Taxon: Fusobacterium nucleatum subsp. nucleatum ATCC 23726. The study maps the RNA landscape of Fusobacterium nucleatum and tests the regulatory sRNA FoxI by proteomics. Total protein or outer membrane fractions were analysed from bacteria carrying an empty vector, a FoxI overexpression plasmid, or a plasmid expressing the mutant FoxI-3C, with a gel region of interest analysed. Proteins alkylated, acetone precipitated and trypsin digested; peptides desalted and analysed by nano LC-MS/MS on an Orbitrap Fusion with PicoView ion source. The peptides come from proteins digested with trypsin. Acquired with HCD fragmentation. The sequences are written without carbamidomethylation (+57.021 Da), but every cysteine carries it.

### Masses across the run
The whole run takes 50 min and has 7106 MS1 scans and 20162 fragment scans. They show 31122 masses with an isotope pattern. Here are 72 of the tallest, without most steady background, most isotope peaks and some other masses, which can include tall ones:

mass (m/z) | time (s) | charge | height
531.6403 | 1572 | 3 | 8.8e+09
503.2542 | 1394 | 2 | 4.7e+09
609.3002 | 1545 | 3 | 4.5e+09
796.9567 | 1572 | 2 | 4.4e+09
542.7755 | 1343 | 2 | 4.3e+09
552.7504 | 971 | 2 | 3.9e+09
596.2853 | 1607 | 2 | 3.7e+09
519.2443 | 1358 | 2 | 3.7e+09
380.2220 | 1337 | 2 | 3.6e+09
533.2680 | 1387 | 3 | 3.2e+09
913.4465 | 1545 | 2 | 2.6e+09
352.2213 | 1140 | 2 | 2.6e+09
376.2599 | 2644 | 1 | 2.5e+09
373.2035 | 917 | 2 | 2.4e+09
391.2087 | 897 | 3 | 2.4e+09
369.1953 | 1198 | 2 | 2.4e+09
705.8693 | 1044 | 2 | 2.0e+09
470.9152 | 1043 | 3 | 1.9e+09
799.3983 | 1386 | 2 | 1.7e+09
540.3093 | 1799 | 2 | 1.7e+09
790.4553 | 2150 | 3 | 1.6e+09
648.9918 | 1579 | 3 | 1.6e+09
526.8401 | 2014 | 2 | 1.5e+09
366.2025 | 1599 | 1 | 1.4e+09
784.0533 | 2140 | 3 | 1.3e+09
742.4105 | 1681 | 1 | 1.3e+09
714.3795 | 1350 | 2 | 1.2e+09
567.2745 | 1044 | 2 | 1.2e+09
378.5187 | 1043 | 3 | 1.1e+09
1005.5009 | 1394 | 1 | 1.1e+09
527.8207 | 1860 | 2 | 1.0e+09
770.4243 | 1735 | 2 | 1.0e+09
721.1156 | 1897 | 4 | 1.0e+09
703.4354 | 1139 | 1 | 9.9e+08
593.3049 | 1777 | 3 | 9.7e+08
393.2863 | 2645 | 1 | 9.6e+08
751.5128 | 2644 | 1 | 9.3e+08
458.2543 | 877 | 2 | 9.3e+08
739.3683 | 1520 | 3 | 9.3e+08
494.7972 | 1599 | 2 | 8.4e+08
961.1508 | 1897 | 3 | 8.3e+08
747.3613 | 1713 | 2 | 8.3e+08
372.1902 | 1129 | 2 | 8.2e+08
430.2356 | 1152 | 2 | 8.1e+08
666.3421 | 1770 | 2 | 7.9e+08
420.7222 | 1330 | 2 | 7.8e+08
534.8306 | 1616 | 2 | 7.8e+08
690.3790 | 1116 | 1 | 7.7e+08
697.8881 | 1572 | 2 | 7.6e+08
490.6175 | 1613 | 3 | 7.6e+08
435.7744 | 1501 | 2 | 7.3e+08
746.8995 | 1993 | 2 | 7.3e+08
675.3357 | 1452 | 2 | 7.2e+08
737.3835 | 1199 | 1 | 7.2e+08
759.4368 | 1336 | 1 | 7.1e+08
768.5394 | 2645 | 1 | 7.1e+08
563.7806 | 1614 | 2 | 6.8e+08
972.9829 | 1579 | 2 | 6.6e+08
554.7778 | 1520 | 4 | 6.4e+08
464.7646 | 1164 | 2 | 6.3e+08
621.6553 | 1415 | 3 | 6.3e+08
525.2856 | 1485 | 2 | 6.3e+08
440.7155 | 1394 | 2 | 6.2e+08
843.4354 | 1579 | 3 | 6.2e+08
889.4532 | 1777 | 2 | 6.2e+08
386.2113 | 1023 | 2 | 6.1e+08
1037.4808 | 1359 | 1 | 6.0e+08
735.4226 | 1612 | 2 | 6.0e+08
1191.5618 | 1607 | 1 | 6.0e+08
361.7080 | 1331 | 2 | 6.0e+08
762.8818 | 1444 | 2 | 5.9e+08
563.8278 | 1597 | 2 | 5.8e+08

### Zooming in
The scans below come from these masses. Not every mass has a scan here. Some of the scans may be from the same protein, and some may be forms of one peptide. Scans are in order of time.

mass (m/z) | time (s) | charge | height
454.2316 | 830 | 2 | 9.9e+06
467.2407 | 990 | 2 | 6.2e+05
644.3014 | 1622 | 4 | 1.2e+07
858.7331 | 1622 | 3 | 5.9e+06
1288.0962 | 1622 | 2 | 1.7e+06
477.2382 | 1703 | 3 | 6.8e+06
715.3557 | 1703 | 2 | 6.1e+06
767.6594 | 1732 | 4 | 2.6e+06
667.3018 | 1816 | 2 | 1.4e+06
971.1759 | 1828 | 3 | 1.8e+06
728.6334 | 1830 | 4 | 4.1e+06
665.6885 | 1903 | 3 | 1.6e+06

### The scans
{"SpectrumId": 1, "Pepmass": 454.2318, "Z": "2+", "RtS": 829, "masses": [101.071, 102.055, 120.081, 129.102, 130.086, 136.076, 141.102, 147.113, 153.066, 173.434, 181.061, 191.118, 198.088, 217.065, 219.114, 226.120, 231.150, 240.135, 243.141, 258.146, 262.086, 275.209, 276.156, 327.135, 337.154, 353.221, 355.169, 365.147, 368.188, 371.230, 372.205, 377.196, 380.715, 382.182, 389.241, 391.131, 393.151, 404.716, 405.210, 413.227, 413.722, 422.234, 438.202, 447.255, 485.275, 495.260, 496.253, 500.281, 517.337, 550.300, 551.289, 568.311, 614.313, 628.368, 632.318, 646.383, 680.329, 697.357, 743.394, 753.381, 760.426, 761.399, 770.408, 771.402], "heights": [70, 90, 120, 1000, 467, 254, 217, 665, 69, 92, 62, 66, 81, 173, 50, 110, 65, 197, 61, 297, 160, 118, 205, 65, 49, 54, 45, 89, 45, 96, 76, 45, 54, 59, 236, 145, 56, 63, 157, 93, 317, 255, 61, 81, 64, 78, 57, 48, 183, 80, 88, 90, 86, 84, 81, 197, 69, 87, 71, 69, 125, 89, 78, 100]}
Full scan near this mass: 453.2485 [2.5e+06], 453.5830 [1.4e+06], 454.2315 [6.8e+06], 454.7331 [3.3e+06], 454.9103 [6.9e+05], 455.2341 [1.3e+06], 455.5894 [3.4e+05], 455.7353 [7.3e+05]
Leading candidate: M[+15.9949]NEKLEK
Match confidence: 99%
Alternatives: none found
From: Fructose-bisphosphate aldolase class 1 (fda, Q8RGH3)
Identified fragments: 147.113 [y1 +K] | 276.156 [y2 +E] | 389.241 [y3 +L] | 517.337 [y4 +K] | 646.383 [y5 +E] | 760.426 [y6 +N] | 380.715 [y6++] | 262.086 [b2 +M[+15.9949]N] | 391.131 [b3 +E] | 632.318 [b5 +KL] | 129.102 [y1-H2O] | 130.086 [y1-NH3] | 258.146 [y2-H2O] | 371.230 [y3-H2O] | 628.368 [y5-H2O] | 743.394 [y6-NH3] | 372.205 [y6-NH3++] | 198.088 [b2-CH4SO] | 568.311 [b5-CH4SO] | 697.357 [b6-CH4SO] | 422.234 [p-CH4SO++] | 485.275 [internal NEKL] | 102.055 [immonium E]

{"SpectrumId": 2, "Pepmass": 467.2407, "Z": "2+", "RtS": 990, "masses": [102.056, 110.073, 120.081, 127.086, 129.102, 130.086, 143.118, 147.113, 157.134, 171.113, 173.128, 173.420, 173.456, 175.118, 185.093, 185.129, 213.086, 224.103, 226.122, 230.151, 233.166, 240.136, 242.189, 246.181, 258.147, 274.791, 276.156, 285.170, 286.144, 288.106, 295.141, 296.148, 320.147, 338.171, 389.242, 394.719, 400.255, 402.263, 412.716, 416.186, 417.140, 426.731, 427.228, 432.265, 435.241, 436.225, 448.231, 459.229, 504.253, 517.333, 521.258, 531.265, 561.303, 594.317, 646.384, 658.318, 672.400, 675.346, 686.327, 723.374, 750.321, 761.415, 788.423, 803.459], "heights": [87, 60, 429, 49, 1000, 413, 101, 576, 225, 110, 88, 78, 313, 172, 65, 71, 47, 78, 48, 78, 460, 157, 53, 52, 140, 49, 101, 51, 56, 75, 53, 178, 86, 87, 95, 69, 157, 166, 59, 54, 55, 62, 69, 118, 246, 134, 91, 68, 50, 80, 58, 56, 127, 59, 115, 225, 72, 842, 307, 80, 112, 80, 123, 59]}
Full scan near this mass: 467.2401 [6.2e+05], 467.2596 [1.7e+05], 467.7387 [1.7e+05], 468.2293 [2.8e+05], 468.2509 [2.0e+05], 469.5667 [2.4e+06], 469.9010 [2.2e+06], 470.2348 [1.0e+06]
Against scan 1, the neutral mass is about 26.02 Da heavier. Shared peaks include scan 1's y1, y2, y3, y4 and y5. Shifted by that mass: that scan's b2 to 288.106, b3 to 417.140.
Leading candidate: [+42.0106]-MNEKLEK
Match confidence: 99%
Alternatives: none found
From: Fructose-bisphosphate aldolase class 1 (fda, Q8RGH3)
Identified fragments: 147.113 [y1 +K] | 276.156 [y2 +E] | 389.242 [y3 +L] | 517.333 [y4 +K] | 646.384 [y5 +E] | 288.106 [b2 +[+42.0106]-MN] | 417.140 [b3 +E] | 658.318 [b5 +KL] | 129.102 [y1-H2O] | 130.086 [y1-NH3] | 258.147 [y2-H2O] | 102.056 [immonium E]

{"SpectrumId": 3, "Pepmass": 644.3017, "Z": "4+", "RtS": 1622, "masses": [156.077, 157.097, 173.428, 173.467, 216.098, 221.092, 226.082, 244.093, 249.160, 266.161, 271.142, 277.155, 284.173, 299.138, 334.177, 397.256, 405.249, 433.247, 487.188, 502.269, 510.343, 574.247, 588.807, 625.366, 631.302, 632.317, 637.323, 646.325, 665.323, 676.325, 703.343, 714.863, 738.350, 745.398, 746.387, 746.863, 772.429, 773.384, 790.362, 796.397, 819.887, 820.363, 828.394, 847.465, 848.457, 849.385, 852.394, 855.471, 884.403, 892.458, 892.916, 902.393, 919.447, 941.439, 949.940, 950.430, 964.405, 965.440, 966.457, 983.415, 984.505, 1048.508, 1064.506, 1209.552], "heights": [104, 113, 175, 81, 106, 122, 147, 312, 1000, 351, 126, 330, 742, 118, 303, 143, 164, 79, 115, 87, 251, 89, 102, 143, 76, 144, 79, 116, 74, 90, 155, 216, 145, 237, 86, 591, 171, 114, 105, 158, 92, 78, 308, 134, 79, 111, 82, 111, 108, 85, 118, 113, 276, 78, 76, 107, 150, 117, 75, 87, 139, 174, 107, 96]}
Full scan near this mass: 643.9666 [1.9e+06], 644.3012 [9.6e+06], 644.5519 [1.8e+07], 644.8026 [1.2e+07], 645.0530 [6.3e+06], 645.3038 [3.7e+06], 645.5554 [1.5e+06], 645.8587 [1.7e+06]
Leading candidate: LYGVNENEYSNDKEM[+15.9949]FDLIHK
Match confidence: 99%
Alternatives: none found
From: Fructose-bisphosphate aldolase class 1 (fda, Q8RGH3)
Identified fragments: 284.173 [y2 +HK] | 397.256 [y3 +I] | 510.343 [y4 +L] | 625.366 [y5 +D] | 772.429 [y6 +F] | 1048.508 [y8 +EM[+15.9949]] | 588.807 [y9++ +K] | 646.325 [y10++ +D] | 703.343 [y11++ +N] | 746.863 [y12++ +S] | 828.394 [y13++ +Y] | 892.916 [y14++ +E] | 949.940 [y15++ +N] | 277.155 [b2 +LY] | 334.177 [b3 +G] | 433.247 [b4 +V] | 676.325 [b6 +NE] | 790.362 [b7 +N] | 266.161 [y2-H2O] | 855.471 [y7-CH4SO] | 637.323 [y10-H2O++] | 714.863 [y12-CH4SO++] | 738.350 [y12-NH3++] | 796.397 [y13-CH4SO++] | 819.887 [y13-NH3++] | 884.403 [y14-NH3++] | 941.439 [y15-NH3++] | 902.393 [b8-NH3] | 249.160 [a2] | 405.249 [a4] | 157.097 [internal GV] | 216.098 [internal NE-CO] | 221.092 [internal YG] | 226.082 [internal NE-H2O] | 244.093 [internal NE] | 271.142 [internal GVN]

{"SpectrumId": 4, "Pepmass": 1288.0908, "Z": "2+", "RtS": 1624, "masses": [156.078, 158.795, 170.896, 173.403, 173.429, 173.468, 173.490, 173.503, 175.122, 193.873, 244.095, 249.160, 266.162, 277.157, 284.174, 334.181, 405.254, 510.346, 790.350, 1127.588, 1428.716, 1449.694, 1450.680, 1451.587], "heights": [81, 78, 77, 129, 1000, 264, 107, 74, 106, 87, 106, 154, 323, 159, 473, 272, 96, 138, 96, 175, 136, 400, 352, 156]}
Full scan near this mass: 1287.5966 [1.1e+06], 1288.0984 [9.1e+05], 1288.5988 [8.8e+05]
Leading candidate: LYGVNEN[+0.9840]EYSNDKEM[+15.9949]FDLIHK
Match confidence: 20%
Alternatives: LYGVN[+0.9840]ENEYSNDKEM[+15.9949]FDLIHK, 20%; LYGVNENEYSN[+0.9840]DKEM[+15.9949]FDLIHK, 15%; LYGVNENEYSNDKEM[+15.9949]FDLIHK at M+1, 5%
From: Fructose-bisphosphate aldolase class 1 (fda, Q8RGH3), if the peptide is right
Identified fragments for the first candidate: 284.174 [y2 +HK] | 510.346 [y4 +LI] | 277.157 [b2 +LY] | 334.181 [b3 +G] | 266.162 [y2-H2O] | 1428.716 [y12-CH4SO] | 249.160 [a2]

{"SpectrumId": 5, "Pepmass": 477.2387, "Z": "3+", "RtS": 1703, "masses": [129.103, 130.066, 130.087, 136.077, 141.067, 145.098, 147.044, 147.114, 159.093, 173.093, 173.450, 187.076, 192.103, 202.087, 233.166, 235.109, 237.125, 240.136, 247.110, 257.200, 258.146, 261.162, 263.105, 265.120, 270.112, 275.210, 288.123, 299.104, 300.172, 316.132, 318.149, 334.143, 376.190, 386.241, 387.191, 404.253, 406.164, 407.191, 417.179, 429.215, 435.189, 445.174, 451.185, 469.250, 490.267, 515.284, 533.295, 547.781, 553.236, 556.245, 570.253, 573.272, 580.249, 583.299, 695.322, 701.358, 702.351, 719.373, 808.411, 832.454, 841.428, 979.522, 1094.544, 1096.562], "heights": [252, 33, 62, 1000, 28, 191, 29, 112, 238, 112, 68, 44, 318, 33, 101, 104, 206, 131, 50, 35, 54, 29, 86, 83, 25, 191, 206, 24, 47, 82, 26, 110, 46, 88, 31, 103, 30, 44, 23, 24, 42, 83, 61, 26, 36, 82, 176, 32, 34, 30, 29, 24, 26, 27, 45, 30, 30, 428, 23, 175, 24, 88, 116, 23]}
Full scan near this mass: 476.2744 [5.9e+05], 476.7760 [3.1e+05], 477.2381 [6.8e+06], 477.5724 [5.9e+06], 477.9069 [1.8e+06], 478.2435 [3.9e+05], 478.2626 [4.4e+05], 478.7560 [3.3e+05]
Leading candidate: YTADFLWEEKK
Match confidence: 99%
Alternatives: none found
From: Fructose-bisphosphate aldolase class 1 (fda, Q8RGH3)
Identified fragments: 147.114 [y1 +K] | 275.210 [y2 +K] | 404.253 [y3 +E] | 533.295 [y4 +E] | 719.373 [y5 +W] | 832.454 [y6 +L] | 979.522 [y7 +F] | 490.267 [y7++] | 1094.544 [y8 +D] | 547.781 [y8++] | 583.299 [y9++ +A] | 265.120 [b2 +YT] | 451.185 [b4 +AD] | 129.103 [y1-H2O] | 130.087 [y1-NH3] | 257.200 [y2-H2O] | 386.241 [y3-H2O] | 515.284 [y4-H2O] | 258.146 [y4-H2O++] | 701.358 [y5-H2O] | 702.351 [y5-NH3] | 247.110 [b2-H2O] | 318.149 [b3-H2O] | 580.249 [b5-H2O] | 237.125 [a2] | 145.098 [internal TA-CO] | 173.093 [internal TA] | 233.166 [internal FL-CO] | 235.109 [internal DF-CO] | 261.162 [internal FL] | 263.105 [internal DF] | 300.172 [internal LW] | 316.132 [internal WE] | 334.143 [internal ADF] | 376.190 [internal DFL] | 387.191 [internal EEK] | 429.215 [internal LWE] | 435.189 [internal TADF] | 445.174 [internal WEE] | 573.272 [internal WEEK] | 136.077 [immonium Y] | 159.093 [immonium W]

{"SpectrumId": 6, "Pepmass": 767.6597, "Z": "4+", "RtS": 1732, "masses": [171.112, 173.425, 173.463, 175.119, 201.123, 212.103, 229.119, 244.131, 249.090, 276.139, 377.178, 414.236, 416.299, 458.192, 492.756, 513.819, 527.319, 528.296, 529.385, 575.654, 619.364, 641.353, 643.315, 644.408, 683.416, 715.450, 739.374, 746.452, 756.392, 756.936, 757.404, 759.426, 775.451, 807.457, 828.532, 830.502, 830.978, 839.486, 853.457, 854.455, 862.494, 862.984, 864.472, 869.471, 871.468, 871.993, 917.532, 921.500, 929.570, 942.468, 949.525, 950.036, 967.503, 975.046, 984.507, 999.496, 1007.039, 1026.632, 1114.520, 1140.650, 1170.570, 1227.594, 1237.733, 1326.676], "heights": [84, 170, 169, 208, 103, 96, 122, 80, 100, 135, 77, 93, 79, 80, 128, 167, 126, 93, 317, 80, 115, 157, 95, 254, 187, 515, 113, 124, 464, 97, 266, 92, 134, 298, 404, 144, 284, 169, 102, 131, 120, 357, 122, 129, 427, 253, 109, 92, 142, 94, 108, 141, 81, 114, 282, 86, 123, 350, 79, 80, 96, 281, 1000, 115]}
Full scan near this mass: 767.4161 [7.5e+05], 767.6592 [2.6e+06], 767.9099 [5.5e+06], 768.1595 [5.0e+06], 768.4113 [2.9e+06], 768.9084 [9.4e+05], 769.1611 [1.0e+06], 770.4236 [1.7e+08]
Leading candidate: IDKGLNDLDADGVQTM[+15.9949]KPNPTLADLLKR
Match confidence: 99%
Alternatives: none found
From: Fructose-bisphosphate aldolase class 1 (fda, Q8RGH3)
Identified fragments: 175.119 [y1 +R] | 416.299 [y3 +LK] | 529.385 [y4 +L] | 644.408 [y5 +D] | 715.450 [y6 +A] | 828.532 [y7 +L] | 929.570 [y8 +T] | 1026.632 [y9 +P] | 513.819 [y9++] | 1237.733 [y11 +PN] | 619.364 [y11++] | 683.416 [y12++ +K] | 756.936 [y13++ +M[+15.9949]] | 807.457 [y14++ +T] | 871.468 [y15++ +Q] | 949.525 [y17++ +GV] | 1007.039 [y18++ +D] | 229.119 [b2 +ID] | 414.236 [b4 +KG] | 527.319 [b5 +L] | 641.353 [b6 +N] | 756.392 [b7 +D] | 869.471 [b8 +L] | 984.507 [b9 +D] | 492.756 [b9++] | 1170.570 [b11 +AD] | 1227.594 [b12 +G] | 1326.676 [b13 +V] | 643.315 [b18+++] | 839.486 [y15-CH4SO++] | 862.494 [y15-H2O++] | 862.984 [y15-NH3++] | 917.532 [y17-CH4SO++] | 975.046 [y18-CH4SO++] | 739.374 [b7-NH3] | 201.123 [a2] | 171.112 [internal GL] | 212.103 [internal PN] | 244.131 [internal DK] | 249.090 [internal TM[+15.9949]] | 276.139 [internal M[+15.9949]K] | 458.192 [internal NDLD]

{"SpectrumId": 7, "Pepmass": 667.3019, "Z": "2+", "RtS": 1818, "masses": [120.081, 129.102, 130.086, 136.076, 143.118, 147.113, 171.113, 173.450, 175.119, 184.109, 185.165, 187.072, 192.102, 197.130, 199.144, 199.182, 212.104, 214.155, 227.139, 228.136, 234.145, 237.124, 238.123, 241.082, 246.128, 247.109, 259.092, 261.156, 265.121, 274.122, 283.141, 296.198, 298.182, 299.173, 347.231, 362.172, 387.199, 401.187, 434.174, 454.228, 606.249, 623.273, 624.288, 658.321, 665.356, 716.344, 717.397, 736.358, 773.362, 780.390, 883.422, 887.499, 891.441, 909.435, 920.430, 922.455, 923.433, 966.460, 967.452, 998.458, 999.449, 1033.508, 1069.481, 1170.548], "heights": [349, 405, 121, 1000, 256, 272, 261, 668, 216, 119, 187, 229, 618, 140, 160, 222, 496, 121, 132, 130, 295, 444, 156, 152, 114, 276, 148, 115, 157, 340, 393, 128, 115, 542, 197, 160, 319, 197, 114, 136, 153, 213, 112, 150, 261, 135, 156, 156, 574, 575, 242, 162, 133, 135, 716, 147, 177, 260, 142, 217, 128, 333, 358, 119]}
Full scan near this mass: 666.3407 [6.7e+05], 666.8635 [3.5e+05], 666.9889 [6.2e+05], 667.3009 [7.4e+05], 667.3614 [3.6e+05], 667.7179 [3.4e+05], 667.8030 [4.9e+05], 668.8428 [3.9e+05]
Relative to scan 5, this peptide measures about 96.11 Da lighter. Shared peaks include scan 5's b2 and y1. Moved by the same mass: scan 5's y5 to 623.273 (y4 here), y6 to 736.358 (y5 here), y7 to 883.422 (y6 here), y8 to 998.458 (y7 here).
Leading candidate: YTADFLW[+31.9898]EEK
Match confidence: 85%
Alternatives: none found
From: Fructose-bisphosphate aldolase class 1 (fda, Q8RGH3)
Identified fragments: 147.113 [y1 +K] | 623.273 [y4 +W[+31.9898]EE] | 736.358 [y5 +L] | 883.422 [y6 +F] | 998.458 [y7 +D] | 1069.481 [y8 +A] | 1170.548 [y9 +T] | 265.121 [b2 +YT] | 129.102 [y1-H2O] | 130.086 [y1-NH3] | 606.249 [y4-NH3] | 247.109 [b2-H2O] | 237.124 [a2] | 120.081 [immonium F] | 136.076 [immonium Y]

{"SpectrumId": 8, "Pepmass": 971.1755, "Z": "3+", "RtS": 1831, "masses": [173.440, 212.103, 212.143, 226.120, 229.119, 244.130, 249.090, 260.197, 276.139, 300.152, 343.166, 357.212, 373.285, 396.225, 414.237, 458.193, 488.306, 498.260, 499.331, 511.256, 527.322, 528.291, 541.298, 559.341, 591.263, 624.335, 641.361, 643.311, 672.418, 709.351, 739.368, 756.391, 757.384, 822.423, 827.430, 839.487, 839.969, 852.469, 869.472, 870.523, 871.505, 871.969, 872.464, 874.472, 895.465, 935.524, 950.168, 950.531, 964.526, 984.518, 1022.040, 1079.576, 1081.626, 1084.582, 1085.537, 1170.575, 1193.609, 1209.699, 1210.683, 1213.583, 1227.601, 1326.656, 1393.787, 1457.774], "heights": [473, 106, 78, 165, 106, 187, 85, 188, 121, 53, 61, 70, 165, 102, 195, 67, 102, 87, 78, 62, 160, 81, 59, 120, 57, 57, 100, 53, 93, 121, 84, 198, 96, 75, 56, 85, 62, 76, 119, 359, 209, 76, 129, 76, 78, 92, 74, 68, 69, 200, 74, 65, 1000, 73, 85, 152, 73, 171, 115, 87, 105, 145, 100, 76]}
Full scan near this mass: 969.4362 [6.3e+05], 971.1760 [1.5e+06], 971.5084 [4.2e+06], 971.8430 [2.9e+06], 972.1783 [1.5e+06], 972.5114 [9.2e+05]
Relative to scan 6, this peptide measures about 156.11 Da lighter. Shared peaks include that scan's b5, b6, b7, b8, b9, b11, b12 and b13. Shifted by that mass: that scan's y3 to 260.197 (y2 here), y4 to 373.285 (y3 here), y5 to 488.306 (y4 here), y6 to 559.341 (y5 here), y7 to 672.418 (y6 here).
Leading candidate: IDKGLNDLDADGVQTM[+15.9949]KPNPTLADLLK
Match confidence: 99%
Alternatives: none found
From: Fructose-bisphosphate aldolase class 1 (fda, Q8RGH3)
Identified fragments: 260.197 [y2 +LK] | 373.285 [y3 +L] | 488.306 [y4 +D] | 559.341 [y5 +A] | 672.418 [y6 +L] | 870.523 [y8 +PT] | 1081.626 [y10 +PN] | 1209.699 [y11 +K] | 1457.774 [y13 +TM[+15.9949]] | 964.526 [y18++] | 1022.040 [y19++ +D] | 229.119 [b2 +ID] | 357.212 [b3 +K] | 414.237 [b4 +G] | 527.322 [b5 +L] | 641.361 [b6 +N] | 756.391 [b7 +D] | 869.472 [b8 +L] | 984.518 [b9 +D] | 1170.575 [b11 +AD] | 1227.601 [b12 +G] | 1326.656 [b13 +V] | 396.225 [b4-H2O] | 624.335 [b6-NH3] | 739.368 [b7-NH3] | 212.103 [internal PN] | 244.130 [internal DK] | 249.090 [internal TM[+15.9949]] | 276.139 [internal M[+15.9949]K] | 498.260 [internal PTLAD]

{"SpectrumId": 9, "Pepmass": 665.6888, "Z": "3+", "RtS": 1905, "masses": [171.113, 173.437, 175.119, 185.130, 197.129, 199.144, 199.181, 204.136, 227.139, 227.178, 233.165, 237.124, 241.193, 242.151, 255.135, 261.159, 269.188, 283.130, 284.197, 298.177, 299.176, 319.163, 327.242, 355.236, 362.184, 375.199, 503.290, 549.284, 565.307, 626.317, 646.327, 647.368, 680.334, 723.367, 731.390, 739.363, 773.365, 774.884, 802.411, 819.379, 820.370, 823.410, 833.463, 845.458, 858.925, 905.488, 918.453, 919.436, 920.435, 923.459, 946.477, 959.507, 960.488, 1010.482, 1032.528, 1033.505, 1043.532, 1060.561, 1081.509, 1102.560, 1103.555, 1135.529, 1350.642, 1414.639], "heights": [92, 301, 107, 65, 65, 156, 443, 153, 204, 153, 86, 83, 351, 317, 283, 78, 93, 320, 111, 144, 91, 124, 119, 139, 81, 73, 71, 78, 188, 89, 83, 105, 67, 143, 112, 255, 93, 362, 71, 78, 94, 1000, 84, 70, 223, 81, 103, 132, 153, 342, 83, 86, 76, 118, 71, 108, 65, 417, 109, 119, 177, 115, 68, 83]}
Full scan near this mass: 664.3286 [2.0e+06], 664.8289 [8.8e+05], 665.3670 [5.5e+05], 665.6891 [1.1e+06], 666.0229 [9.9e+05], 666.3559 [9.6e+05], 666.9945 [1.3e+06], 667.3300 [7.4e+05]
Leading candidate: ILGAILFEQTM[+15.9949]DSKIDGK
Match confidence: 90%
Alternatives: none found
From: Fructose-bisphosphate aldolase class 1 (fda, Q8RGH3)
Identified fragments: 204.136 [y2 +GK] | 319.163 [y3 +D] | 647.368 [y6 +SKI] | 1010.482 [y9 +TM[+15.9949]D] | 1414.639 [y12 +FEQ] | 227.178 [b2 +IL] | 284.197 [b3 +G] | 355.236 [b4 +A] | 199.181 [a2] | 327.242 [a4]

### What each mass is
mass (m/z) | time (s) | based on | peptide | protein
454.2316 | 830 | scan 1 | M[+15.9949]NEKLEK | fda
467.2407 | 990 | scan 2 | [+42.0106]-MNEKLEK | fda
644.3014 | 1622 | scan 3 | LYGVNENEYSNDKEM[+15.9949]FDLIHK | fda
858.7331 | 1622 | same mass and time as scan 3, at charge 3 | LYGVNENEYSNDKEM[+15.9949]FDLIHK | fda
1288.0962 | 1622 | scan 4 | LYGVNEN[+0.9840]EYSNDKEM[+15.9949]FDLIHK (only a guess) | fda, if the peptide is right
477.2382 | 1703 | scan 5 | YTADFLWEEKK | fda
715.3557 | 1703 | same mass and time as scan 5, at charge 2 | YTADFLWEEKK | fda
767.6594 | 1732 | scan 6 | IDKGLNDLDADGVQTM[+15.9949]KPNPTLADLLKR | fda
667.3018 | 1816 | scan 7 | YTADFLW[+31.9898]EEK | fda
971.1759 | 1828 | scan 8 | IDKGLNDLDADGVQTM[+15.9949]KPNPTLADLLK | fda
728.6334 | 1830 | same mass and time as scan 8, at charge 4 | IDKGLNDLDADGVQTM[+15.9949]KPNPTLADLLK | fda
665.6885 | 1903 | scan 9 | ILGAILFEQTM[+15.9949]DSKIDGK | fda

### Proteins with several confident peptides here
- Scans 1, 2, 3, 5, 6, 7, 8 and 9: 7 peptides of Fructose-bisphosphate aldolase class 1 (fda, Q8RGH3). These scans cover residues 1-7, 31-51, 67-95 and 102-129 of its 295 residues. Scan 4 may belong here too.